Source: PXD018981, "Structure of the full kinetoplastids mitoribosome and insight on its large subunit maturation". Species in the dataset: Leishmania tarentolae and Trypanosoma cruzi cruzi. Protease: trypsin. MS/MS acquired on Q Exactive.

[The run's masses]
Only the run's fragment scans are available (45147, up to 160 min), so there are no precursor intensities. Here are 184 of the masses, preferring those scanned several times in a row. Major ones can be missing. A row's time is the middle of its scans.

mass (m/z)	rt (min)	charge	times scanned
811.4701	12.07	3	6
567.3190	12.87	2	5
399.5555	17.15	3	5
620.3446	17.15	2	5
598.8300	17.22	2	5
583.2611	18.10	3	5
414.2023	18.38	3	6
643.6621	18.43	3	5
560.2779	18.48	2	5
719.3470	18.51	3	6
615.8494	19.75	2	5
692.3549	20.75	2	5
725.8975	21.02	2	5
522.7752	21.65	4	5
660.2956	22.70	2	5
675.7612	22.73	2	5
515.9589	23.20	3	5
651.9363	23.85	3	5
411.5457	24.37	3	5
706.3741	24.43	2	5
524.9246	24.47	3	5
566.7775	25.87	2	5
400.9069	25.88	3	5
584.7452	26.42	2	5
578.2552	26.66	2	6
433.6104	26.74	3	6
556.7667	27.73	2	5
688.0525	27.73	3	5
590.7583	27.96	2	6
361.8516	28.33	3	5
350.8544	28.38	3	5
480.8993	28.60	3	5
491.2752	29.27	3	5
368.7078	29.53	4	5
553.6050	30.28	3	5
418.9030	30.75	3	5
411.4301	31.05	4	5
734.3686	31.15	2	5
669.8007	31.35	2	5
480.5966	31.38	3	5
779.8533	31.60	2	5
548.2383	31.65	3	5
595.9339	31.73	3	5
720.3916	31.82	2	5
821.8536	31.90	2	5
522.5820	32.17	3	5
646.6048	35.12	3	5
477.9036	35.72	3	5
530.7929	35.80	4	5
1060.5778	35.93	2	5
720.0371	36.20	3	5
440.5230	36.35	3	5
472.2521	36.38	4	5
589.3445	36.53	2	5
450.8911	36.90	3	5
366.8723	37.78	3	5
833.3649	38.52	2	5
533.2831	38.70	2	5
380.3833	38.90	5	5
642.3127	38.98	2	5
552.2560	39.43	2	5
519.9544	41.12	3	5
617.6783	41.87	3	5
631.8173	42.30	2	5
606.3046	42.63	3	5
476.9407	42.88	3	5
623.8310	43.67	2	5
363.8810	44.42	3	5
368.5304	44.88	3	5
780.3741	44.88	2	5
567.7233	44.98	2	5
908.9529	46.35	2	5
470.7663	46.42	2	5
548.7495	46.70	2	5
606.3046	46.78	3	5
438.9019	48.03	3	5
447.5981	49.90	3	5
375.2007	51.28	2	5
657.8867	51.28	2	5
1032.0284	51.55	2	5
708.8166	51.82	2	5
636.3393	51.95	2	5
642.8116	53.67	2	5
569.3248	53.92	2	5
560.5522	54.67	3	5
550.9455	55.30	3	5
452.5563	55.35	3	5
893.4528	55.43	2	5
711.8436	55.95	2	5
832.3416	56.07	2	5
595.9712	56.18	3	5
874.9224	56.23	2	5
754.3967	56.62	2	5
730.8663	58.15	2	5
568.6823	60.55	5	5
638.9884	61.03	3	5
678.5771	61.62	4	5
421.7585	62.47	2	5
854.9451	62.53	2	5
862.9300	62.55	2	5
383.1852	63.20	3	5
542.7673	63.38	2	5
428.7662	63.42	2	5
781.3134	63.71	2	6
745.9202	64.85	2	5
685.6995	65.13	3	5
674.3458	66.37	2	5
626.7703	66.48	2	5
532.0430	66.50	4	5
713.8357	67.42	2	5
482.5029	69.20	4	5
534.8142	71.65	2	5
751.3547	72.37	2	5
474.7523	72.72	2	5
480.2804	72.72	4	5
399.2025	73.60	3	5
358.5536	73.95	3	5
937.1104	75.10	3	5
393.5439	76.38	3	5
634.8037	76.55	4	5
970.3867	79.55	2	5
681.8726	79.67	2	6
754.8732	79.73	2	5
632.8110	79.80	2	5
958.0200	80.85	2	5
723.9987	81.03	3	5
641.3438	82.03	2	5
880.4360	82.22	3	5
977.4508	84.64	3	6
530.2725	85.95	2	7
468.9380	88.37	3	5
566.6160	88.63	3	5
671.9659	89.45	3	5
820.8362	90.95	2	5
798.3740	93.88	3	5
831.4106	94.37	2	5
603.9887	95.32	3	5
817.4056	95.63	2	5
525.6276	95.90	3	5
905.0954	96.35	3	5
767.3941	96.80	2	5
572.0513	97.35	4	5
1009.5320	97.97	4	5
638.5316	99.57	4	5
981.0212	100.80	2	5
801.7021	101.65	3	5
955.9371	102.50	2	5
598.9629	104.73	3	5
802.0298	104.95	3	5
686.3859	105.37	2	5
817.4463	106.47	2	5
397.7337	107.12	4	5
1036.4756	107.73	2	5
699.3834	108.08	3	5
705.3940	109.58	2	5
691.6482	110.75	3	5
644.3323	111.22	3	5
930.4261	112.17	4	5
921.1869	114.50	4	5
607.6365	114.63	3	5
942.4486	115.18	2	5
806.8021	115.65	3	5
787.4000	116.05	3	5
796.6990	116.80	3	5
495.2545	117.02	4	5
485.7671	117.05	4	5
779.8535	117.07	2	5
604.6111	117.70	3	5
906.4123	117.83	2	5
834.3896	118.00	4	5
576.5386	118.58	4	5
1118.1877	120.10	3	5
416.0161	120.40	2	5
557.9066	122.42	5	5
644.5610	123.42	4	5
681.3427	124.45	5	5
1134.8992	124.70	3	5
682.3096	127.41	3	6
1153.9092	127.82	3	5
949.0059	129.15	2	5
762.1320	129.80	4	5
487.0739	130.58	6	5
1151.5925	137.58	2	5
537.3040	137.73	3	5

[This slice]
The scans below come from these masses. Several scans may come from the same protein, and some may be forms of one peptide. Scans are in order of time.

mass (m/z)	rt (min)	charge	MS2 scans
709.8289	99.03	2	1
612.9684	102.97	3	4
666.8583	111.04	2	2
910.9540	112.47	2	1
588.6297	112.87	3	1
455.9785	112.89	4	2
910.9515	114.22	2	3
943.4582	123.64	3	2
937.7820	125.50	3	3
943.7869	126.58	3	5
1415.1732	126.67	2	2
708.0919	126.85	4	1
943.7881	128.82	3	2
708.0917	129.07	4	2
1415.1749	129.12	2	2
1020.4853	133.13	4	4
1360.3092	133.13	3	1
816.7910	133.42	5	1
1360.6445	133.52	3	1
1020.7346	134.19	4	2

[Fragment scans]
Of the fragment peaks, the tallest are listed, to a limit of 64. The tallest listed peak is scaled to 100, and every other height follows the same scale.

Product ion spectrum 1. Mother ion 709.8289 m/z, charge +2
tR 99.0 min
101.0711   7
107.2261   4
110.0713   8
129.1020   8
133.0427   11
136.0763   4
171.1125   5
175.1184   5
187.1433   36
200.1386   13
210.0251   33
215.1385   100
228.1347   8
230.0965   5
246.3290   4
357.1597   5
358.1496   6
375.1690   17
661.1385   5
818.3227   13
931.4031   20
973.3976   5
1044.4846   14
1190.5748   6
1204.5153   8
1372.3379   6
Proposed peptide: GHYMSGGQLLC(cam)PV
Confidence: 0.90
Runners-up: nothing close
Source protein: Pyruvate dehydrogenase E1 component subunit beta (C3747_20g79, A0A2V2XA32, Trypanosoma cruzi)
Peak labels: immonium Q (101.0711) | immonium H (110.0713) | immonium C(cam) (133.0427) | immonium Y (136.0763) | y2 (215.1385) | y3-18 (357.1597) | b3 (358.1496) | y3 (375.1690) | b8 (818.3227) | b9 (931.4031) | b10 (1044.4846) | b11 (1204.5153)

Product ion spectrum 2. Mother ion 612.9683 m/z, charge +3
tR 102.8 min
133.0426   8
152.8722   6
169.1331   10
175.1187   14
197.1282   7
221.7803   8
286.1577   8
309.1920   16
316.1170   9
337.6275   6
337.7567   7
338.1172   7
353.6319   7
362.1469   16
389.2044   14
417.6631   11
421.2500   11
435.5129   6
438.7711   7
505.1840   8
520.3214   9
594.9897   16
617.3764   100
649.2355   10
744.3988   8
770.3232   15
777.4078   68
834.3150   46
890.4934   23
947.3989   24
Proposed peptide: GHYM(ox)SGGQLLC(cam)PVVFR
Confidence: 0.99
Runners-up: nothing close
Source protein: Pyruvate dehydrogenase E1 component subunit beta (C3747_20g79, A0A2V2XA32, Trypanosoma cruzi)
Peak labels: immonium C(cam) (133.0426) | internal PV-28 (169.1331) | y1 (175.1187) | internal PV (197.1282) | y5^2+ (309.1920) | b6-18^2+ (316.1170) | b7^2+ (353.6319) | y6^2+ (389.2044) | b8^2+ (417.6631) | y3 (421.2500) | b4 (505.1840) | y4 (520.3214) | y5 (617.3764) | b6 (649.2355) | b8-64 (770.3232) | y6 (777.4078) | b8 (834.3150) | y7 (890.4934) | b9 (947.3989)

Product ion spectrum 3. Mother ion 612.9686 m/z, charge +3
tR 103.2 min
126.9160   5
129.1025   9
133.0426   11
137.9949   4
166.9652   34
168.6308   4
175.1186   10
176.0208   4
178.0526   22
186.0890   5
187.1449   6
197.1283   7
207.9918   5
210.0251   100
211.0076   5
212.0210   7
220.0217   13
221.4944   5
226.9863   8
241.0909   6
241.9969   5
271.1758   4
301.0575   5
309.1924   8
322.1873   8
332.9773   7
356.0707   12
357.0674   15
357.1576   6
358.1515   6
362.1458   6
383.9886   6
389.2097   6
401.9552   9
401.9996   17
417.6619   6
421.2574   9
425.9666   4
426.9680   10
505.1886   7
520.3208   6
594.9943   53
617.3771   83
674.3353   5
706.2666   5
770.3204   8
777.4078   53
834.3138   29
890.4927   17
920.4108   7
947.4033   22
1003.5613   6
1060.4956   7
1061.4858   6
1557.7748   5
Same precursor as scan 2 and at about the same time. Shared peaks include scan 2's y1, y3, y4, y5, y5^2+, y6, y6^2+ and y7.
Proposed peptide: GHYM(ox)SGGQLLC(cam)PVVFR
Confidence: 0.99
Runners-up: nothing close
Source protein: Pyruvate dehydrogenase E1 component subunit beta (C3747_20g79, A0A2V2XA32, Trypanosoma cruzi)
Peak labels: immonium C(cam) (133.0426) | y1 (175.1186) | y5^2+ (309.1924) | y2 (322.1873) | internal C(cam)PV (357.1576) | b3 (358.1515) | y6^2+ (389.2097) | b8^2+ (417.6619) | y3 (421.2574) | b4 (505.1886) | y4 (520.3208) | y5 (617.3771) | b7 (706.2666) | b8-64 (770.3204) | y6 (777.4078) | b8 (834.3138) | y7 (890.4927) | b9 (947.4033) | y8 (1003.5613) | b10 (1060.4956)

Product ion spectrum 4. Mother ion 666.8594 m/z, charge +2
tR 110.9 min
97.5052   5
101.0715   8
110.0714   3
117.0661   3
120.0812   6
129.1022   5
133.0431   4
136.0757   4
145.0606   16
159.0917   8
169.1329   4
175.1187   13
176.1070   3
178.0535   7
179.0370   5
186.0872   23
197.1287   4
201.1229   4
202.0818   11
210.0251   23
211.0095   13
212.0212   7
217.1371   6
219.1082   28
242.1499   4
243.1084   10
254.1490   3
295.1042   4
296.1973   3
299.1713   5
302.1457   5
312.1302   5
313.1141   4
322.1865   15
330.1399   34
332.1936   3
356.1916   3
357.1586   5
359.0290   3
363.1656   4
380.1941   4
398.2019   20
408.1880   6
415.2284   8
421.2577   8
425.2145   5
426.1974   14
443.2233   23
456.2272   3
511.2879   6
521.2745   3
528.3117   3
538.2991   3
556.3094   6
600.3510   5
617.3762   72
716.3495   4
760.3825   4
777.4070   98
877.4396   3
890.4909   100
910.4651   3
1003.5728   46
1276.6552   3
Compared with scan 2, this peptide measures about 504.18 Da lighter. Shared peaks include that scan's y1, y3, y5, y6 and y7. Moved by the same mass: that scan's b6 to 145.0606 (b2 here), b8 to 330.1399 (b4 here), b9 to 443.2233 (b5 here).
Proposed peptide: SGGQLLC(cam)PVVFR
Confidence: 0.99
Runners-up: nothing close
Source protein: Pyruvate dehydrogenase E1 component subunit beta (C3747_20g79, A0A2V2XA32, Trypanosoma cruzi)
Peak labels: immonium Q (101.0715) | a2 (117.0661) | immonium F (120.0812) | immonium C(cam) (133.0431) | b2 (145.0606) | internal PV-28 (169.1329) | y1 (175.1187) | internal GQ (186.0872) | internal PV (197.1287) | b3 (202.0818) | internal QL (242.1499) | internal GGQ (243.1084) | internal PVV (296.1973) | internal GQL (299.1713) | a4 (302.1457) | b4-18 (312.1302) | b4-17 (313.1141) | y2 (322.1865) | b4 (330.1399) | internal GGQL (356.1916) | internal C(cam)PV (357.1586) | a5 (415.2284) | y3 (421.2577) | b5-18 (425.2145) | b5-17 (426.1974) | b5 (443.2233) | internal C(cam)PVV (456.2272) | a6 (528.3117) | b6-18 (538.2991) | b6 (556.3094) | y5-17 (600.3510) | y5 (617.3762) | y6-17 (760.3825) | y6 (777.4070) | y7 (890.4909) | y8 (1003.5728)

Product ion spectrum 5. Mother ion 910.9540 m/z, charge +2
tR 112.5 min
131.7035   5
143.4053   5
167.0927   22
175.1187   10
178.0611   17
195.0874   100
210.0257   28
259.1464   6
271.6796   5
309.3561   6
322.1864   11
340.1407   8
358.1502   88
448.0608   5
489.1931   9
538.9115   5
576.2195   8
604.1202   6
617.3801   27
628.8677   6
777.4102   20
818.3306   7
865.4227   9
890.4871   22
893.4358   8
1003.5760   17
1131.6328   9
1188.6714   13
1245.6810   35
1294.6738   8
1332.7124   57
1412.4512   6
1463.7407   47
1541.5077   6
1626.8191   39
Compared with scan 2, the neutral mass is about 15.99 Da lighter. Shared peaks include that scan's y1, y5, y6 and y7. Shifted by that mass: that scan's b4 to 489.1931, b8 to 818.3306.
Proposed peptide: GHYMSGGQLLC(cam)PVVFR
Confidence: 0.99
Runners-up: nothing close
Source protein: Pyruvate dehydrogenase E1 component subunit beta (C3747_20g79, A0A2V2XA32, Trypanosoma cruzi)
Peak labels: a2 (167.0927) | y1 (175.1187) | b2 (195.0874) | y2 (322.1864) | b3-18 (340.1407) | b3 (358.1502) | b4 (489.1931) | b5 (576.2195) | y5 (617.3801) | y6 (777.4102) | b8 (818.3306) | y7 (890.4871) | y8 (1003.5760) | y9 (1131.6328) | y10 (1188.6714) | y11 (1245.6810) | y12 (1332.7124) | y13 (1463.7407) | y14 (1626.8191)

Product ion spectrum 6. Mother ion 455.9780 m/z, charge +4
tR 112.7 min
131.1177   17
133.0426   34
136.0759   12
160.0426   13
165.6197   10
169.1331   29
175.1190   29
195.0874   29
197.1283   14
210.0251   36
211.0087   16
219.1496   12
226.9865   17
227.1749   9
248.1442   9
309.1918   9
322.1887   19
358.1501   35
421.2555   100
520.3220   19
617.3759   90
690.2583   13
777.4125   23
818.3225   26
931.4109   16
The same neutral mass as scan 5, at another charge and at about the same time. The peaks in common include scan 5's b2, b3, b8, y1, y2, y5 and y6.
Proposed peptide: GHYMSGGQLLC(cam)PVVFR
Confidence: 0.99
Runners-up: nothing close
Source protein: Pyruvate dehydrogenase E1 component subunit beta (C3747_20g79, A0A2V2XA32, Trypanosoma cruzi)
Peak labels: immonium C(cam) (133.0426) | immonium Y (136.0759) | internal PV-28 (169.1331) | y1 (175.1190) | b2 (195.0874) | internal PV (197.1283) | internal LL (227.1749) | y5^2+ (309.1918) | y2 (322.1887) | b3 (358.1501) | y3 (421.2555) | y4 (520.3220) | y5 (617.3759) | b7 (690.2583) | y6 (777.4125) | b8 (818.3225) | b9 (931.4109)

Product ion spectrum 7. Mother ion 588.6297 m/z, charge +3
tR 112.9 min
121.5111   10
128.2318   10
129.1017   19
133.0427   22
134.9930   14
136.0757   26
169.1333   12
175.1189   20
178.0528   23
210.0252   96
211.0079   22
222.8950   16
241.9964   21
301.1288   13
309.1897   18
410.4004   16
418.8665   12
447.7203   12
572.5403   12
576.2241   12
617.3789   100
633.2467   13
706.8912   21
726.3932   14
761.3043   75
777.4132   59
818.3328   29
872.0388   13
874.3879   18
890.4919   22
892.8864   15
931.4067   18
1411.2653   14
Against scan 6, the neutral mass is about 57.02 Da lighter. The peaks in common include scan 6's y1, y5, y5^2+ and y6. Moved by the same mass: that scan's b3 to 301.1288 (b2 here), b7 to 633.2467 (b6 here), b8 to 761.3043 (b7 here), b9 to 874.3879 (b8 here).
Proposed peptide: HYMSGGQLLC(cam)PVVFR
Confidence: 0.99
Runners-up: nothing close
Source protein: Pyruvate dehydrogenase E1 component subunit beta (C3747_20g79, A0A2V2XA32, Trypanosoma cruzi)
Peak labels: immonium C(cam) (133.0427) | immonium Y (136.0757) | y1 (175.1189) | b2 (301.1288) | y5^2+ (309.1897) | b5 (576.2241) | y5 (617.3789) | b6 (633.2467) | b7 (761.3043) | y6 (777.4132) | b8 (874.3879) | y7 (890.4919)

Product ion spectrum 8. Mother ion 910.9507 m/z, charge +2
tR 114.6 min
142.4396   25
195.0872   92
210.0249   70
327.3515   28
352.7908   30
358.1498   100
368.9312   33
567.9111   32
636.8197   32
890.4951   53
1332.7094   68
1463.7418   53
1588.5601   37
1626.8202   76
Same precursor as scan 5, but 2 min later. Recurring here: scan 5's b2, b3, y7, y12, y13 and y14.
Proposed peptide: GHYMSGGQLLC(cam)PVVFR
Confidence: 0.90
Runners-up: nothing close
Source protein: Pyruvate dehydrogenase E1 component subunit beta (C3747_20g79, A0A2V2XA32, Trypanosoma cruzi)
Peak labels: b2 (195.0872) | b3 (358.1498) | y7 (890.4951) | y12 (1332.7094) | y13 (1463.7418) | y14 (1626.8202)

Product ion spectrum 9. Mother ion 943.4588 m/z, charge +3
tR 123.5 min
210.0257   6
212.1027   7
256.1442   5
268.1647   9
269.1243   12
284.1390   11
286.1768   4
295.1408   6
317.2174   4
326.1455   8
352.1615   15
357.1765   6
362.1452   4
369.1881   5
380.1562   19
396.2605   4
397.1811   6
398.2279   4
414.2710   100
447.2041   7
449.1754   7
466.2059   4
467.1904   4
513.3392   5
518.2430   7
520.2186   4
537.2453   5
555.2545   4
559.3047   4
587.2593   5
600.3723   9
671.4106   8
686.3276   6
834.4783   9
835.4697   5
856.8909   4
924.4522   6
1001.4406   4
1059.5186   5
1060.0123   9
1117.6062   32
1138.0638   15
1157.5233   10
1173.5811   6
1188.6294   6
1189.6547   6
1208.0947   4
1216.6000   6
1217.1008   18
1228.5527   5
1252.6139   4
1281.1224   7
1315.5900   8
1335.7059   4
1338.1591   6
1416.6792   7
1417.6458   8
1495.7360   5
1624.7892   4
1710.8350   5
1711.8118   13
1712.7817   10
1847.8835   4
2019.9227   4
Proposed peptide: GPNGASAGVAAQHSQC(cam)FAPWYASVPGLK
Confidence: 0.99
Runners-up: nothing close
Source protein: Pyruvate dehydrogenase E1 component subunit beta (C3747_20g79, A0A2V2XA32, Trypanosoma cruzi)
Peak labels: internal PN (212.1027) | internal PW-28 (256.1442) | internal PGL (268.1647) | b3 (269.1243) | internal PW (284.1390) | y3 (317.2174) | b4 (326.1455) | a5 (369.1881) | b5-17 (380.1562) | y4-18 (396.2605) | b5 (397.1811) | y4 (414.2710) | internal PWY (447.2041) | b6-18 (466.2059) | b6-17 (467.1904) | y5 (513.3392) | internal APWY (518.2430) | b7-18 (537.2453) | b7 (555.2545) | y10^2+ (559.3047) | y6 (600.3723) | y7 (671.4106) | y8 (834.4783) | y16^2+ (924.4522) | y19^2+ (1059.5186) | y19^2+ 13C (1060.0123) | y10 (1117.6062) | y11 (1188.6294) | y23-17^2+ (1208.0947) | y23^2+ (1216.6000) | y23^2+ 13C (1217.1008) | y12 (1335.7059) | y13 (1495.7360) | y15 (1710.8350) | y16 (1847.8835)

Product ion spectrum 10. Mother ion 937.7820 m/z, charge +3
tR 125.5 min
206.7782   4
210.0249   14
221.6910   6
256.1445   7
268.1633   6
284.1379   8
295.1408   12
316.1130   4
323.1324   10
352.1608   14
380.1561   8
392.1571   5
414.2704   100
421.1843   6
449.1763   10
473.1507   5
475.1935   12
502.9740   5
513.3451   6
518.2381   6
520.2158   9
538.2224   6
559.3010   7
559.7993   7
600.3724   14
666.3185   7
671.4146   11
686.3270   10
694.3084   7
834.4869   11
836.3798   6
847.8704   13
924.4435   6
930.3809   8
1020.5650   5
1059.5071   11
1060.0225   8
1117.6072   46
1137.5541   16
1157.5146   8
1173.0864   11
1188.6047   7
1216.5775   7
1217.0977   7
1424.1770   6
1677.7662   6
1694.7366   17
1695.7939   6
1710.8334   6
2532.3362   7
Against scan 9, the neutral mass is about 17.03 Da lighter. Shared peaks include scan 9's y7, y8, y10, y10^2+, y15, y16^2+, y19^2+ and y23^2+. Shifted by that mass: that scan's b5 to 380.1561, b7 to 538.2224.
Proposed peptide: GPN(-nh3)GASAGVAAQHSQC(cam)FAPWYASVPGLK
Confidence: 0.70
Runners-up: something unlisted - 0.30
Source protein: Pyruvate dehydrogenase E1 component subunit beta (C3747_20g79, A0A2V2XA32, Trypanosoma cruzi), if the peptide is right
Peak labels: internal PW-28 (256.1445) | internal PGL (268.1633) | internal PW (284.1379) | internal PN(-nh3)GA (323.1324) | a5 (352.1608) | b5 (380.1561) | y4 (414.2704) | internal WYA (421.1843) | b6-18 (449.1763) | y5 (513.3451) | internal APWY (518.2381) | b7-18 (520.2158) | b7 (538.2224) | y10^2+ (559.3010) | y10^2+ 13C (559.7993) | y6 (600.3724) | a9 (666.3185) | y7 (671.4146) | b9 (694.3084) | y8 (834.4869) | b11 (836.3798) | b18^2+ (847.8704) | y16^2+ (924.4435) | y9 (1020.5650) | y19^2+ (1059.5071) | y10 (1117.6072) | y21^2+ (1137.5541) | y22^2+ (1173.0864) | y23^2+ (1216.5775) | b18 (1694.7366) | y15 (1710.8334)

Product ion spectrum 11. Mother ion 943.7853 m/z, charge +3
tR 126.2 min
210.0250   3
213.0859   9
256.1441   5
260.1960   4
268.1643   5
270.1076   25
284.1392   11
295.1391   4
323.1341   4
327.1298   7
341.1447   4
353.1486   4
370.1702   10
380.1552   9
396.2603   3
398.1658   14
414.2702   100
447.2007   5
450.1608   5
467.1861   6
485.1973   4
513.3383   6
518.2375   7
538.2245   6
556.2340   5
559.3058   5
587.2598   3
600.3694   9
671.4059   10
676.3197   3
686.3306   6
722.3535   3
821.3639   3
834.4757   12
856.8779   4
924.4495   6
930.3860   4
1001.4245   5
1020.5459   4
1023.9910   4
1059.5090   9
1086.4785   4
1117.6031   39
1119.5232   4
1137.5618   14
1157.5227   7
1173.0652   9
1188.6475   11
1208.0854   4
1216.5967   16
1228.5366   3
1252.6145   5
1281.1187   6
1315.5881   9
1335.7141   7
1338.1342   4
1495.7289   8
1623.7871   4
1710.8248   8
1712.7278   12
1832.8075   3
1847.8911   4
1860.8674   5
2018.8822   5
Against scan 9, the neutral mass is about 0.98 Da heavier. The peaks in common include that scan's y11, y12, y13, y15, y16, y16^2+, y19^2+ and y23^2+. Moved by the same mass: scan 9's b3 to 270.1076, b4 to 327.1298, b5 to 398.1658, b7 to 556.2340.
Proposed peptide: GPN(deam)GASAGVAAQHSQC(cam)FAPWYASVPGLK
Confidence: 0.98
Runners-up: nothing close
Source protein: Pyruvate dehydrogenase E1 component subunit beta (C3747_20g79, A0A2V2XA32, Trypanosoma cruzi)
Peak labels: internal PN(deam) (213.0859) | internal PW-28 (256.1441) | y2 (260.1960) | internal PGL (268.1643) | b3 (270.1076) | internal PW (284.1392) | b4 (327.1298) | internal PN(deam)GA (341.1447) | a5 (370.1702) | b5-18 (380.1552) | y4-18 (396.2603) | b5 (398.1658) | y4 (414.2702) | internal PWY (447.2007) | b6-18 (467.1861) | b6 (485.1973) | y5 (513.3383) | internal APWY (518.2375) | b7-18 (538.2245) | b7 (556.2340) | y10^2+ (559.3058) | y6 (600.3694) | y7 (671.4059) | b17^2+ (821.3639) | y8 (834.4757) | b18^2+ (856.8779) | y16^2+ (924.4495) | y9 (1020.5459) | y18^2+ (1023.9910) | y19^2+ (1059.5090) | y10 (1117.6031) | b13 (1119.5232) | y21^2+ (1137.5618) | y22^2+ (1173.0652) | y11 (1188.6475) | y23-17^2+ (1208.0854) | y23^2+ (1216.5967) | y12 (1335.7141) | y26^2+ (1338.1342) | y13 (1495.7289) | y14 (1623.7871) | y15 (1710.8248) | b18 (1712.7278) | y16 (1847.8911)

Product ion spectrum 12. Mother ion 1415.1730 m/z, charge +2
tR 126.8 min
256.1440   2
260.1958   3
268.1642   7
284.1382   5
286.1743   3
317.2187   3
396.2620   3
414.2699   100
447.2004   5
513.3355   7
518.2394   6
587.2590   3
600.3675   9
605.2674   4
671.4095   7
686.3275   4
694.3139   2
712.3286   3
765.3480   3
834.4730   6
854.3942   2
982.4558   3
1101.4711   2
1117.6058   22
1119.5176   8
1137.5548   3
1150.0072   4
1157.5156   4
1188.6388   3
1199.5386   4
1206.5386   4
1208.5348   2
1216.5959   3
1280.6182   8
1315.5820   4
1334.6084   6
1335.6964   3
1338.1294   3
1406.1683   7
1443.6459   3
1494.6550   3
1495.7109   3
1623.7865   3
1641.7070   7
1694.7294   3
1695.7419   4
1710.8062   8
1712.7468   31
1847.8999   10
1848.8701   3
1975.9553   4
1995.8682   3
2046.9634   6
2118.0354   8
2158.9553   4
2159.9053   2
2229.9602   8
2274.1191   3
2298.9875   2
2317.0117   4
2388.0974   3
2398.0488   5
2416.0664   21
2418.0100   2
The same neutral mass as scan 11, at another charge. Recurring here: scan 11's y12, y13, y14, y15, y16, y21^2+, y23^2+ and y26^2+.
Proposed peptide: GPN(deam)GASAGVAAQHSQC(cam)FAPWYASVPGLK
Confidence: 0.98
Runners-up: nothing close
Source protein: Pyruvate dehydrogenase E1 component subunit beta (C3747_20g79, A0A2V2XA32, Trypanosoma cruzi)
Peak labels: internal PW-28 (256.1440) | y2 (260.1958) | internal PGL (268.1642) | internal PW (284.1382) | y3 (317.2187) | y4-18 (396.2620) | y4 (414.2699) | internal PWY (447.2004) | y5 (513.3355) | internal APWY (518.2394) | y6 (600.3675) | internal PWYAS (605.2674) | y7 (671.4095) | b9-18 (694.3139) | b9 (712.3286) | b10-18 (765.3480) | y8 (834.4730) | b11 (854.3942) | b12 (982.4558) | y10 (1117.6058) | b13 (1119.5176) | y21^2+ (1137.5548) | b23-18^2+ (1150.0072) | y11 (1188.6388) | b24-18^2+ (1199.5386) | b14 (1206.5386) | b24^2+ (1208.5348) | y23^2+ (1216.5959) | y25^2+ (1280.6182) | b15 (1334.6084) | y12 (1335.6964) | y26^2+ (1338.1294) | prec-18^2+ (1406.1683) | b16 (1494.6550) | y13 (1495.7109) | y14 (1623.7865) | b17 (1641.7070) | b18-18 (1694.7294) | b18-17 (1695.7419) | y15 (1710.8062) | b18 (1712.7468) | y16 (1847.8999) | y17 (1975.9553) | b20 (1995.8682) | y18 (2046.9634) | y19 (2118.0354) | b21 (2158.9553) | b22 (2229.9602) | y21 (2274.1191) | b23-18 (2298.9875) | b23 (2317.0117) | b24-18 (2398.0488) | b24 (2416.0664)

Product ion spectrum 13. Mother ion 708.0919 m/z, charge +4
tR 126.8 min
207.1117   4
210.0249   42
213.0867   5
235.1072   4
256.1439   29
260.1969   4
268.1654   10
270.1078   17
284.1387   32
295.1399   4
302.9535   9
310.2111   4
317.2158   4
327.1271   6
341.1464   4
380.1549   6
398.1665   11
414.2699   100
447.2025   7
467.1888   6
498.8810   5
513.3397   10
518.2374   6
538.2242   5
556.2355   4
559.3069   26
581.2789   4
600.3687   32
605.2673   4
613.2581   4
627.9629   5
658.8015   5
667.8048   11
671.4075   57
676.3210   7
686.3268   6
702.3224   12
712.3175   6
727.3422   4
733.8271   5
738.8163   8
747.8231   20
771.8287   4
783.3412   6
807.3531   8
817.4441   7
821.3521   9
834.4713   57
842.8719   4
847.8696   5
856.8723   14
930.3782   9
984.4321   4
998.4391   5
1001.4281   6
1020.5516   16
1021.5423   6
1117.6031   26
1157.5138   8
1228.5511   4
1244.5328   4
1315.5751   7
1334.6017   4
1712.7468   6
The same neutral mass as scan 11, at another charge. Recurring here: scan 11's y4, y5, y6, y7, y8, y9, y10 and y10^2+.
Proposed peptide: GPN(deam)GASAGVAAQHSQC(cam)FAPWYASVPGLK
Confidence: 0.95
Runners-up: nothing close
Source protein: Pyruvate dehydrogenase E1 component subunit beta (C3747_20g79, A0A2V2XA32, Trypanosoma cruzi)
Peak labels: internal YA-28 (207.1117) | internal PN(deam) (213.0867) | internal YA (235.1072) | internal PW-28 (256.1439) | y2 (260.1969) | internal PGL (268.1654) | b3 (270.1078) | internal PW (284.1387) | y3 (317.2158) | b4 (327.1271) | internal PN(deam)GA (341.1464) | b5-18 (380.1549) | b5 (398.1665) | y4 (414.2699) | internal PWY (447.2025) | b6-18 (467.1888) | y5 (513.3397) | internal APWY (518.2374) | b7-18 (538.2242) | b7 (556.2355) | y10^2+ (559.3069) | y6 (600.3687) | internal PWYAS (605.2673) | b8 (613.2581) | b15-18^2+ (658.8015) | b15^2+ (667.8048) | y7 (671.4075) | b9 (712.3175) | b16-18^2+ (738.8163) | b16^2+ (747.8231) | y8-17 (817.4441) | b17^2+ (821.3521) | y8 (834.4713) | b18-18^2+ (847.8696) | b18^2+ (856.8723) | b20^2+ (998.4391) | y9 (1020.5516) | y10 (1117.6031) | b15 (1334.6017) | b18 (1712.7468)

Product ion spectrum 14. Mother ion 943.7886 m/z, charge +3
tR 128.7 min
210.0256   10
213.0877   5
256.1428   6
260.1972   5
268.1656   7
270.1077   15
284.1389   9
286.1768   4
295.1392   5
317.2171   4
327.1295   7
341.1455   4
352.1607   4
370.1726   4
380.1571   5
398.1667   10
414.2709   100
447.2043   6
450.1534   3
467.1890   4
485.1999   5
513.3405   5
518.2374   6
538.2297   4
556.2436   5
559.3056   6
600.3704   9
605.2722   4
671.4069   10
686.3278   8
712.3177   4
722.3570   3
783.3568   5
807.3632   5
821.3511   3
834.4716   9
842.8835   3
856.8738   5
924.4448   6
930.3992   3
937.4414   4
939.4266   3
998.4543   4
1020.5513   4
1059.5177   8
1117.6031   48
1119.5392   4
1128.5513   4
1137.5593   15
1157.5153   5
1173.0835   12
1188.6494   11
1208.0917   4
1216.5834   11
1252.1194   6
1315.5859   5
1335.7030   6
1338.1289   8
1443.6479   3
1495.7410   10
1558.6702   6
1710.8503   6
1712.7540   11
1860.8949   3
Same neutral mass as scan 13, at another charge, but 2 min later. Recurring here: that scan's y4, y5, y6, y7, y8, y9, y10 and y10^2+.
Proposed peptide: GPN(deam)GASAGVAAQHSQC(cam)FAPWYASVPGLK
Confidence: 0.98
Runners-up: nothing close
Source protein: Pyruvate dehydrogenase E1 component subunit beta (C3747_20g79, A0A2V2XA32, Trypanosoma cruzi)
Peak labels: internal PN(deam) (213.0877) | internal PW-28 (256.1428) | y2 (260.1972) | internal PGL (268.1656) | b3 (270.1077) | internal PW (284.1389) | y3 (317.2171) | b4 (327.1295) | internal PN(deam)GA (341.1455) | a5 (370.1726) | b5-18 (380.1571) | b5 (398.1667) | y4 (414.2709) | internal PWY (447.2043) | b6-18 (467.1890) | b6 (485.1999) | y5 (513.3405) | internal APWY (518.2374) | b7-18 (538.2297) | b7 (556.2436) | y10^2+ (559.3056) | y6 (600.3704) | internal PWYAS (605.2722) | y7 (671.4069) | b9 (712.3177) | b10 (783.3568) | b17^2+ (821.3511) | y8 (834.4716) | b18^2+ (856.8738) | y16^2+ (924.4448) | b20^2+ (998.4543) | y9 (1020.5513) | y19^2+ (1059.5177) | y10 (1117.6031) | b13 (1119.5392) | y21-18^2+ (1128.5513) | y21^2+ (1137.5593) | y22^2+ (1173.0835) | y11 (1188.6494) | y23-17^2+ (1208.0917) | y23^2+ (1216.5834) | y24^2+ (1252.1194) | y12 (1335.7030) | y26^2+ (1338.1289) | y13 (1495.7410) | y15 (1710.8503) | b18 (1712.7540)

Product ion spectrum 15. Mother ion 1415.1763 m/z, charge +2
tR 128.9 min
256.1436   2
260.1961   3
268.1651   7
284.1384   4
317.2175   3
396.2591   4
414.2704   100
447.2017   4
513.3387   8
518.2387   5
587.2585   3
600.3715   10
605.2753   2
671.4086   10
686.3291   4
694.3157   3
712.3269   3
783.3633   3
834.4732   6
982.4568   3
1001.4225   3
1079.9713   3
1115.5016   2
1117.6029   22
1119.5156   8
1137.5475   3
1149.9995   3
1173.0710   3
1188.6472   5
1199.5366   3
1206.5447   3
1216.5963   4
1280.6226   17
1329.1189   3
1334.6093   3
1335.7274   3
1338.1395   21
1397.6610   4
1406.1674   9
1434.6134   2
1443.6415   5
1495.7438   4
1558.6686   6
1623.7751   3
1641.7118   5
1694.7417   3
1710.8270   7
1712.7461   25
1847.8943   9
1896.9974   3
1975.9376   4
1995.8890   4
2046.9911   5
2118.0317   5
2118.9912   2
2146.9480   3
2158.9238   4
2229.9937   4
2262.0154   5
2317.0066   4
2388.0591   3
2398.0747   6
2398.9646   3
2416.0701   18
Same neutral mass as scan 13, at another charge, but 2 min later. Shared peaks include that scan's y2, y3, y4, y5, y6, y7, y8 and y10.
Proposed peptide: GPN(deam)GASAGVAAQHSQC(cam)FAPWYASVPGLK
Confidence: 0.98
Runners-up: nothing close
Source protein: Pyruvate dehydrogenase E1 component subunit beta (C3747_20g79, A0A2V2XA32, Trypanosoma cruzi)
Peak labels: internal PW-28 (256.1436) | y2 (260.1961) | internal PGL (268.1651) | internal PW (284.1384) | y3 (317.2175) | y4-18 (396.2591) | y4 (414.2704) | internal PWY (447.2017) | y5 (513.3387) | internal APWY (518.2387) | y6 (600.3715) | internal PWYAS (605.2753) | y7 (671.4086) | b9-18 (694.3157) | b9 (712.3269) | b10 (783.3633) | y8 (834.4732) | b12 (982.4568) | b21^2+ (1079.9713) | b22^2+ (1115.5016) | y10 (1117.6029) | b13 (1119.5156) | y21^2+ (1137.5475) | b23-18^2+ (1149.9995) | y22^2+ (1173.0710) | y11 (1188.6472) | b24-18^2+ (1199.5366) | b14 (1206.5447) | y23^2+ (1216.5963) | y25^2+ (1280.6226) | y26-18^2+ (1329.1189) | b15 (1334.6093) | y12 (1335.7274) | y26^2+ (1338.1395) | prec-18^2+ (1406.1674) | y13 (1495.7438) | y14 (1623.7751) | b17 (1641.7118) | b18-18 (1694.7417) | y15 (1710.8270) | b18 (1712.7461) | y16 (1847.8943) | y17 (1975.9376) | b20 (1995.8890) | y18 (2046.9911) | y19 (2118.0317) | b21 (2158.9238) | b22 (2229.9937) | b23 (2317.0066) | b24-18 (2398.0747) | b24 (2416.0701)

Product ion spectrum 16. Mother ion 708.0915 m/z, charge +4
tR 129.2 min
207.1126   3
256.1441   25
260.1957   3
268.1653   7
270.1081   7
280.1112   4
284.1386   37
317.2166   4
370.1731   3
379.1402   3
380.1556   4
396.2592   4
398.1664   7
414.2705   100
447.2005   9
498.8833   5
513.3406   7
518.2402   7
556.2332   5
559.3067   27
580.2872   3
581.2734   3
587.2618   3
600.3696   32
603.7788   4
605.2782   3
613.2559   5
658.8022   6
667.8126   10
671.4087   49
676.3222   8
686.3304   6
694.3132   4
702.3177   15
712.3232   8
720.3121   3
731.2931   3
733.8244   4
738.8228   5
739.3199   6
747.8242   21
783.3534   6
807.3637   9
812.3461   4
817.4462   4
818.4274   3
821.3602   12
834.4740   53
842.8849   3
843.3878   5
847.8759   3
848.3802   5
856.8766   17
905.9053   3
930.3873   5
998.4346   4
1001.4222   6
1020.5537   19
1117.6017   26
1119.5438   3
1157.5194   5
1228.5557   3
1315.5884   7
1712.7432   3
Same neutral mass as scan 15, in a different charge state and at about the same time. Recurring here: that scan's y2, y3, y4, y5, y6, y7, y8 and y10.
Proposed peptide: GPN(deam)GASAGVAAQHSQC(cam)FAPWYASVPGLK
Confidence: 0.95
Runners-up: nothing close
Source protein: Pyruvate dehydrogenase E1 component subunit beta (C3747_20g79, A0A2V2XA32, Trypanosoma cruzi)
Peak labels: internal PW-28 (256.1441) | y2 (260.1957) | internal PGL (268.1653) | b3 (270.1081) | internal PW (284.1386) | y3 (317.2166) | a5 (370.1731) | internal C(cam)FA (379.1402) | b5-18 (380.1556) | y4-18 (396.2592) | b5 (398.1664) | y4 (414.2705) | internal PWY (447.2005) | y5 (513.3406) | internal APWY (518.2402) | b7 (556.2332) | y10^2+ (559.3067) | y6 (600.3696) | b14^2+ (603.7788) | b8 (613.2559) | b15-18^2+ (658.8022) | b15^2+ (667.8126) | y7 (671.4087) | b9-18 (694.3132) | b9 (712.3232) | b16-18^2+ (738.8228) | b16-17^2+ (739.3199) | b16^2+ (747.8242) | b10 (783.3534) | b17-18^2+ (812.3461) | y8-17 (817.4462) | b17^2+ (821.3602) | y8 (834.4740) | b18-18^2+ (847.8759) | b18-18^2+ 13C (848.3802) | b18^2+ (856.8766) | b20^2+ (998.4346) | y9 (1020.5537) | y10 (1117.6017) | b18 (1712.7432)

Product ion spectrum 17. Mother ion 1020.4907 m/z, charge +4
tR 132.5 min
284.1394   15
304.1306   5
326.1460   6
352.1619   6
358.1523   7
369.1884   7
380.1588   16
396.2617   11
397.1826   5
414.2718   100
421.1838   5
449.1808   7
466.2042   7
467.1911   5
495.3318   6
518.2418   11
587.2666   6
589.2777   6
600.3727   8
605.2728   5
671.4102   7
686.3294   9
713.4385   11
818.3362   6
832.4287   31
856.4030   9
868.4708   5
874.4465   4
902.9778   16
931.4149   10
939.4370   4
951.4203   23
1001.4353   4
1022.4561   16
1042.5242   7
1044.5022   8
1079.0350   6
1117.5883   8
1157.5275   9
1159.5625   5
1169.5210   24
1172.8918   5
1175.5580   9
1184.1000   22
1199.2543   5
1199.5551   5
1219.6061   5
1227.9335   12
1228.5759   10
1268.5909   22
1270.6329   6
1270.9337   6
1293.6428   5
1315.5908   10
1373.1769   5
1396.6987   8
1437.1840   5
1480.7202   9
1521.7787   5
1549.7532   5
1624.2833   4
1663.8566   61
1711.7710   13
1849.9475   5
Proposed peptide: GPNGASAGVAAQHSQC(cam)FAPWYASVPGLKVFAPYNSEDAR via the M+1 peak
Confidence: 0.90
Runners-up: nothing close
Source protein: Pyruvate dehydrogenase E1 component subunit beta (C3747_20g79, A0A2V2XA32, Trypanosoma cruzi)
Peak labels: internal PW (284.1394) | b4 (326.1460) | a5 (369.1884) | b5-17 (380.1588) | internal PGLK (396.2617) | b5 (397.1826) | b6-18 (466.2042) | b6-17 (467.1911) | internal PGLKV (495.3318) | internal APWY (518.2418) | internal PWYAS (605.2728) | y15^2+ (832.4287) | y8 (951.4203) | y9 (1022.4561) | y19^2+ (1042.5242) | y10 (1169.5210) | y21-17^2+ (1175.5580) | y21^2+ (1184.1000) | b24-17^2+ (1199.5551) | y22^2+ (1219.6061) | y34^3+ (1227.9335) | y11 (1268.5909) | y36^3+ (1270.6329) | b15-18 (1315.5908) | y24^2+ (1373.1769) | y12 (1396.6987) | y25^2+ (1437.1840) | y26^2+ (1480.7202) | y14-17 (1549.7532) | y15 (1663.8566) | b18 (1711.7710) | y17 (1849.9475)

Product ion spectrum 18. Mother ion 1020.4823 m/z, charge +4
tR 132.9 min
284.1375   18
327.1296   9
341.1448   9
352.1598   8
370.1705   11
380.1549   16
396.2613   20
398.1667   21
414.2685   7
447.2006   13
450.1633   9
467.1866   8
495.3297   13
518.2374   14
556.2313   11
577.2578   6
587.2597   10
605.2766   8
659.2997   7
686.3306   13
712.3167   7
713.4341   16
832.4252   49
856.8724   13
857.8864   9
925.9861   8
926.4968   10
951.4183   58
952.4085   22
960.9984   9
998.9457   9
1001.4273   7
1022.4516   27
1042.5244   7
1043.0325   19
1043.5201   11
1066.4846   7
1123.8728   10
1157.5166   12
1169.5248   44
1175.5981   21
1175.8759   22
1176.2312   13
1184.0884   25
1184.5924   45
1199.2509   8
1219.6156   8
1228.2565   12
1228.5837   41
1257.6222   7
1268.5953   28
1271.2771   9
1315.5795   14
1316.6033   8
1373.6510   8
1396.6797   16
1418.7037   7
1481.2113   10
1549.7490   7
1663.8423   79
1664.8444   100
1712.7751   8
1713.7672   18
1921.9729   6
Compared with scan 14, this peptide measures about 1249.56 Da heavier. The peaks in common include that scan's b4, b5, b7, b9 and b18^2+. Shifted by that mass, divided by the ion's charge: scan 14's y4 to 1663.8423 (y15 here), y10^2+ to 1184.0884 (y21^2+ here).
Proposed peptide: GPN(deam)GASAGVAAQHSQC(cam)FAPWYASVPGLKVFAPYNSEDAR
Confidence: 0.85
Runners-up: something unlisted - 0.15
Source protein: Pyruvate dehydrogenase E1 component subunit beta (C3747_20g79, A0A2V2XA32, Trypanosoma cruzi)
Peak labels: internal PW (284.1375) | b4 (327.1296) | internal PN(deam)GA (341.1448) | a5 (370.1705) | b5-18 (380.1549) | internal PGLK (396.2613) | b5 (398.1667) | internal PWY (447.2006) | b6-18 (467.1866) | internal PGLKV (495.3297) | internal APWY (518.2374) | b7 (556.2313) | y5 (577.2578) | b15-17^2+ (659.2997) | b9 (712.3167) | y15^2+ (832.4252) | b18^2+ (856.8724) | y8 (951.4183) | y18^2+ (960.9984) | y9 (1022.4516) | y19^2+ (1042.5244) | b31^3+ (1043.5201) | y10 (1169.5248) | y21-17^2+ (1175.5981) | y21^2+ (1184.0884) | y21^2+ 13C (1184.5924) | y22^2+ (1219.6156) | y11 (1268.5953) | b15-18 (1316.6033) | y12 (1396.6797) | y14-17 (1549.7490) | y15 (1663.8423) | y15 13C (1664.8444)

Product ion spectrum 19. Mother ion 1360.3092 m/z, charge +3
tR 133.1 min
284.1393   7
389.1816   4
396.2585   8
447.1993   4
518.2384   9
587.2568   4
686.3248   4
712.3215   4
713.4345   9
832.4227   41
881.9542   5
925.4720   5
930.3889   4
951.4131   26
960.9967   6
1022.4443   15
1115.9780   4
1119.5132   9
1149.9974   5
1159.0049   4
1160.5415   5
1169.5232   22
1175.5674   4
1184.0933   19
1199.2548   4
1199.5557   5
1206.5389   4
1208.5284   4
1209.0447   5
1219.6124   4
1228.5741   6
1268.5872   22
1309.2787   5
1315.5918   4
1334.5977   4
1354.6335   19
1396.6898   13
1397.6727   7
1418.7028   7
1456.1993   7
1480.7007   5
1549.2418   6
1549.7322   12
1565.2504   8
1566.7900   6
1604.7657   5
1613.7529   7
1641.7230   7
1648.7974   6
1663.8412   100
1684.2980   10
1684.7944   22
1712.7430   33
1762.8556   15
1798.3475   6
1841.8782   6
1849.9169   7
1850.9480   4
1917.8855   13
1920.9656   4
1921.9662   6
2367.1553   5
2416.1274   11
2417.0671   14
Same neutral mass and time as scan 18, whose y10, y11, y12, y15, y15^2+, y18^2+, y21^2+ and y22^2+ are here too. So this is probably the same peptide, although on its own this scan gives no match.
Proposed peptide: unknown

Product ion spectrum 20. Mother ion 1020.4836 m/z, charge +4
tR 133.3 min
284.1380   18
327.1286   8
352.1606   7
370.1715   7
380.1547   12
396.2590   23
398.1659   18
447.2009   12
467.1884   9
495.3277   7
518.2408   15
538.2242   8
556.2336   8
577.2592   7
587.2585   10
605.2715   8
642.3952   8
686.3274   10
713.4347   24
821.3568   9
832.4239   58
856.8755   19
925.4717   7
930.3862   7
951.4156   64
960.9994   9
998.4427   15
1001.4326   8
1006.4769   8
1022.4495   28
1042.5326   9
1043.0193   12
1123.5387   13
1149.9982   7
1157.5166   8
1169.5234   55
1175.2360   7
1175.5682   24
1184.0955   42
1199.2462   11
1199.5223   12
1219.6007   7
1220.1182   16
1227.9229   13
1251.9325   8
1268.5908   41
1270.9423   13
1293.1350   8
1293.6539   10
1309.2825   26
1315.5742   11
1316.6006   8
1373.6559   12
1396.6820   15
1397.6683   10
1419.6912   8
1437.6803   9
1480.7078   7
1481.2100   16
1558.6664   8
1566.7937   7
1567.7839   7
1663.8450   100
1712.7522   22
Same precursor as scan 18 and at about the same time. Shared peaks include scan 18's y11, y12, y15, y15^2+, y18^2+, y19^2+, y21^2+ and y22^2+.
Proposed peptide: GPN(deam)GASAGVAAQHSQC(cam)FAPWYASVPGLKVFAPYNSEDAR
Confidence: 0.85
Runners-up: something unlisted - 0.15
Source protein: Pyruvate dehydrogenase E1 component subunit beta (C3747_20g79, A0A2V2XA32, Trypanosoma cruzi)
Peak labels: internal PW (284.1380) | b4 (327.1286) | a5 (370.1715) | b5-18 (380.1547) | internal PGLK (396.2590) | b5 (398.1659) | internal PWY (447.2009) | b6-18 (467.1884) | internal PGLKV (495.3277) | internal APWY (518.2408) | b7-18 (538.2242) | b7 (556.2336) | y5 (577.2592) | internal PWYAS (605.2715) | internal PGLKVF (642.3952) | b17^2+ (821.3568) | y15^2+ (832.4239) | b18^2+ (856.8755) | y17^2+ (925.4717) | y8 (951.4156) | y18^2+ (960.9994) | b20^2+ (998.4427) | y9 (1022.4495) | y19^2+ (1042.5326) | b23-18^2+ (1149.9982) | y10 (1169.5234) | y32^3+ (1175.2360) | y21-17^2+ (1175.5682) | y21^2+ (1184.0955) | b24-18^2+ (1199.5223) | y22^2+ (1219.6007) | y34^3+ (1227.9229) | y11 (1268.5908) | y23^2+ (1293.1350) | b15-18 (1316.6006) | y12 (1396.6820) | b28-17^2+ (1397.6683) | y26^2+ (1480.7078) | y26^2+ 13C (1481.2100) | y14 (1566.7937) | y14 13C (1567.7839) | y15 (1663.8450) | b18 (1712.7522)

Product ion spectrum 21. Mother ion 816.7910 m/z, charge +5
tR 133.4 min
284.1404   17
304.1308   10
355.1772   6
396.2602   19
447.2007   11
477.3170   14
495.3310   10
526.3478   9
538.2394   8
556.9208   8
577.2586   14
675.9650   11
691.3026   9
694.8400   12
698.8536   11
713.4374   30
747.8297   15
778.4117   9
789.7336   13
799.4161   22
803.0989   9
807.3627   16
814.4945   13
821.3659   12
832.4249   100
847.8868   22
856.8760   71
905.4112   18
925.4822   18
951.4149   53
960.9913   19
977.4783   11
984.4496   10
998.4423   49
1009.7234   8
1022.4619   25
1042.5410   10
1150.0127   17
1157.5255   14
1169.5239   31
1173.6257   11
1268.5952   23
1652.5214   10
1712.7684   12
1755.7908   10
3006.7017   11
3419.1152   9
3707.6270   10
Proposed peptide: GPN(deam)GASAGVAAQHSQC(cam)FAPWYASVPGLKVFAPYNSEDAR via the M+1 peak
Confidence: 0.80
Runners-up: something unlisted - 0.20
Source protein: Pyruvate dehydrogenase E1 component subunit beta (C3747_20g79, A0A2V2XA32, Trypanosoma cruzi), if the peptide is right
Peak labels: internal PW (284.1404) | internal APW (355.1772) | internal PGLK (396.2602) | internal PWY (447.2007) | internal PGLKV (495.3310) | y5 (577.2586) | y6 (691.3026) | y12^2+ (698.8536) | b16^2+ (747.8297) | y21^3+ (789.7336) | b17^2+ (821.3659) | y15^2+ (832.4249) | b18-18^2+ (847.8868) | b18^2+ (856.8760) | b19^2+ (905.4112) | y17^2+ (925.4822) | y8 (951.4149) | y18^2+ (960.9913) | b20^2+ (998.4423) | y9 (1022.4619) | y19^2+ (1042.5410) | b23-18^2+ (1150.0127) | y10 (1169.5239) | y11 (1268.5952) | b18 (1712.7684)

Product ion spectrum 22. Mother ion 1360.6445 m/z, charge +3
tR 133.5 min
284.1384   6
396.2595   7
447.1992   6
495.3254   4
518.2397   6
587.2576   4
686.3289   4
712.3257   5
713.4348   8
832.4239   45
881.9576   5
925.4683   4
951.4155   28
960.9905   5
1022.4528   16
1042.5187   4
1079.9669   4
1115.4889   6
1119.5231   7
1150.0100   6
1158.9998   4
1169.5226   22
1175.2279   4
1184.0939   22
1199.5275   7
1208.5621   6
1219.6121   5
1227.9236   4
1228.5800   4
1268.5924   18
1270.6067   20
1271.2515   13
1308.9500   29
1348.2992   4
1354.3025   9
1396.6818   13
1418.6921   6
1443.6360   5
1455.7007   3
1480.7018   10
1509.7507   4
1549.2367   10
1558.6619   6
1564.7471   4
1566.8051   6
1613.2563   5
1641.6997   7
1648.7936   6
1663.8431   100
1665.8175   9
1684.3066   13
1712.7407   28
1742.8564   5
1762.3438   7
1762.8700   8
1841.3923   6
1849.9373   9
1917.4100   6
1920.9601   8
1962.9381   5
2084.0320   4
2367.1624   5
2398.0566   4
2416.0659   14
Proposed peptide: GPN(deam)GASAGVAAQHSQC(cam)FAPWYASVPGLKVFAPYNSEDAR via the M+1 peak
Confidence: 0.90
Runners-up: nothing close
Source protein: Pyruvate dehydrogenase E1 component subunit beta (C3747_20g79, A0A2V2XA32, Trypanosoma cruzi)
Peak labels: internal PW (284.1384) | internal PGLK (396.2595) | internal PWY (447.1992) | internal PGLKV (495.3254) | internal APWY (518.2397) | b9 (712.3257) | y15^2+ (832.4239) | y16^2+ (881.9576) | y17^2+ (925.4683) | y8 (951.4155) | y18^2+ (960.9905) | y9 (1022.4528) | y19^2+ (1042.5187) | b21^2+ (1079.9669) | b22^2+ (1115.4889) | b13 (1119.5231) | b23-18^2+ (1150.0100) | b23^2+ (1158.9998) | y10 (1169.5226) | y21^2+ (1184.0939) | b24-18^2+ (1199.5275) | b24^2+ (1208.5621) | y22^2+ (1219.6121) | y11 (1268.5924) | y36^3+ (1270.6067) | y37^3+ (1308.9500) | prec-18^3+ (1354.3025) | y12 (1396.6818) | b29^2+ (1455.7007) | y26^2+ (1480.7018) | y13 (1509.7507) | y27^2+ (1549.2367) | b31^2+ (1564.7471) | y14 (1566.8051) | b32^2+ (1613.2563) | b17 (1641.6997) | y29^2+ (1648.7936) | y15 (1663.8431) | y30^2+ (1684.3066) | b18 (1712.7407) | b34-18^2+ (1742.8564) | y32^2+ (1762.3438) | y34^2+ (1841.3923) | y17 (1849.9373) | b37^2+ (1917.4100) | y18 (1920.9601) | y37^2+ (1962.9381) | y19 (2084.0320) | y21 (2367.1624) | b24-18 (2398.0566) | b24 (2416.0659)

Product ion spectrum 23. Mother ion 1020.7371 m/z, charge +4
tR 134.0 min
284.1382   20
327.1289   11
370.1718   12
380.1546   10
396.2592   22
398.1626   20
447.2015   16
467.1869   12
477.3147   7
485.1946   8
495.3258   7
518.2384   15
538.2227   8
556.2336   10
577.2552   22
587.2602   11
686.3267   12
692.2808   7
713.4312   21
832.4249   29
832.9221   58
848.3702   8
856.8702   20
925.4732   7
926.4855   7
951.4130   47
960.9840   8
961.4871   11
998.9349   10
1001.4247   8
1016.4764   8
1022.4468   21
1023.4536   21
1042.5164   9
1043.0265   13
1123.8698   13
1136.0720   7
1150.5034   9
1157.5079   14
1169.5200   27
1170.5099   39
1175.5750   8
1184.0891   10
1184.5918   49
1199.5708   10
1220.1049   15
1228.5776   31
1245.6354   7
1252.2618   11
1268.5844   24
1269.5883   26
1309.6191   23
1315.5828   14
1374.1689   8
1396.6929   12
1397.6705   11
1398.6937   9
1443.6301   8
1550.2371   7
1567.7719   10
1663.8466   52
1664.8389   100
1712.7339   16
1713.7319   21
Proposed peptide: GPN(deam)GASAGVAAQHSQC(cam)FAPWYASVPGLKVFAPYNSEDAR via the M+1 peak
Confidence: 0.90
Runners-up: nothing close
Source protein: Pyruvate dehydrogenase E1 component subunit beta (C3747_20g79, A0A2V2XA32, Trypanosoma cruzi)
Peak labels: b4 (327.1289) | a5 (370.1718) | b5-18 (380.1546) | internal PGLK (396.2592) | b5 (398.1626) | internal PWY (447.2015) | b6-18 (467.1869) | b6 (485.1946) | internal PGLKV (495.3258) | internal APWY (518.2384) | b7-18 (538.2227) | b7 (556.2336) | y5 (577.2552) | y15^2+ (832.4249) | y15^2+ 13C (832.9221) | b18-17^2+ (848.3702) | b18^2+ (856.8702) | y17^2+ (925.4732) | y8 (951.4130) | y18^2+ (960.9840) | y18^2+ 13C (961.4871) | y9 (1022.4468) | y9 13C (1023.4536) | y19^2+ (1042.5164) | y19^2+ 13C (1043.0265) | b23-17^2+ (1150.5034) | y10 (1169.5200) | y21-17^2+ (1175.5750) | y21^2+ (1184.0891) | y21^2+ 13C (1184.5918) | y11 (1268.5844) | y11 13C (1269.5883) | y12 (1396.6929) | b28-17^2+ (1397.6705) | y15 (1663.8466) | y15 13C (1664.8389) | b18 (1712.7339) | b18 13C (1713.7319)

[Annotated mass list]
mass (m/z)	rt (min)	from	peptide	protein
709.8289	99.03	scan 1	GHYMSGGQLLC(cam)PV	Pyruvate dehydrogenase E1 component subunit beta (A0A2V2XA32)
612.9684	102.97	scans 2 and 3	GHYM(ox)SGGQLLC(cam)PVVFR	Pyruvate dehydrogenase E1 component subunit beta (A0A2V2XA32)
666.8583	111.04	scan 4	SGGQLLC(cam)PVVFR	Pyruvate dehydrogenase E1 component subunit beta (A0A2V2XA32)
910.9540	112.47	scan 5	GHYMSGGQLLC(cam)PVVFR	Pyruvate dehydrogenase E1 component subunit beta (A0A2V2XA32)
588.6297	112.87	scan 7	HYMSGGQLLC(cam)PVVFR	Pyruvate dehydrogenase E1 component subunit beta (A0A2V2XA32)
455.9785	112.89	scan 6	GHYMSGGQLLC(cam)PVVFR	Pyruvate dehydrogenase E1 component subunit beta (A0A2V2XA32)
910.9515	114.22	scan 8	GHYMSGGQLLC(cam)PVVFR	Pyruvate dehydrogenase E1 component subunit beta (A0A2V2XA32)
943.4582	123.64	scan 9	GPNGASAGVAAQHSQC(cam)FAPWYASVPGLK	Pyruvate dehydrogenase E1 component subunit beta (A0A2V2XA32)
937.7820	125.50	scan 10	GPN(-nh3)GASAGVAAQHSQC(cam)FAPWYASVPGLK (uncertain)	Pyruvate dehydrogenase E1 component subunit beta (A0A2V2XA32), if the peptide is right
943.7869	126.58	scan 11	GPN(deam)GASAGVAAQHSQC(cam)FAPWYASVPGLK	Pyruvate dehydrogenase E1 component subunit beta (A0A2V2XA32)
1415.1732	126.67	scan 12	GPN(deam)GASAGVAAQHSQC(cam)FAPWYASVPGLK	Pyruvate dehydrogenase E1 component subunit beta (A0A2V2XA32)
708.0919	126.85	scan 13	GPN(deam)GASAGVAAQHSQC(cam)FAPWYASVPGLK	Pyruvate dehydrogenase E1 component subunit beta (A0A2V2XA32)
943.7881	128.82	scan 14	GPN(deam)GASAGVAAQHSQC(cam)FAPWYASVPGLK	Pyruvate dehydrogenase E1 component subunit beta (A0A2V2XA32)
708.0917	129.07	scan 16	GPN(deam)GASAGVAAQHSQC(cam)FAPWYASVPGLK	Pyruvate dehydrogenase E1 component subunit beta (A0A2V2XA32)
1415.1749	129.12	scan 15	GPN(deam)GASAGVAAQHSQC(cam)FAPWYASVPGLK	Pyruvate dehydrogenase E1 component subunit beta (A0A2V2XA32)
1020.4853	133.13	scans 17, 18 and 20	GPNGASAGVAAQHSQC(cam)FAPWYASVPGLKVFAPYNSEDAR via the M+1 peak	Pyruvate dehydrogenase E1 component subunit beta (A0A2V2XA32)
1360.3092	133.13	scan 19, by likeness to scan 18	GPN(deam)GASAGVAAQHSQC(cam)FAPWYASVPGLKVFAPYNSEDAR	Pyruvate dehydrogenase E1 component subunit beta (A0A2V2XA32)
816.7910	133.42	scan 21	GPN(deam)GASAGVAAQHSQC(cam)FAPWYASVPGLKVFAPYNSEDAR via the M+1 peak (uncertain)	Pyruvate dehydrogenase E1 component subunit beta (A0A2V2XA32), if the peptide is right
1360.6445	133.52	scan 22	GPN(deam)GASAGVAAQHSQC(cam)FAPWYASVPGLKVFAPYNSEDAR via the M+1 peak	Pyruvate dehydrogenase E1 component subunit beta (A0A2V2XA32)
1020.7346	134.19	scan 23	GPN(deam)GASAGVAAQHSQC(cam)FAPWYASVPGLKVFAPYNSEDAR via the M+1 peak	Pyruvate dehydrogenase E1 component subunit beta (A0A2V2XA32)

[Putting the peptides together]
- Scans 1, 2, 3, 4, 5, 6, 7, 8, 9, 11, 12, 13, 14, 15, 16, 17, 18, 20, 22 and 23: 6 peptides of Pyruvate dehydrogenase E1 component subunit beta (C3747_20g79, A0A2V2XA32, Trypanosoma cruzi). These scans cover residues 119-173 of its 347 residues. Scans 10 and 21 may belong here too.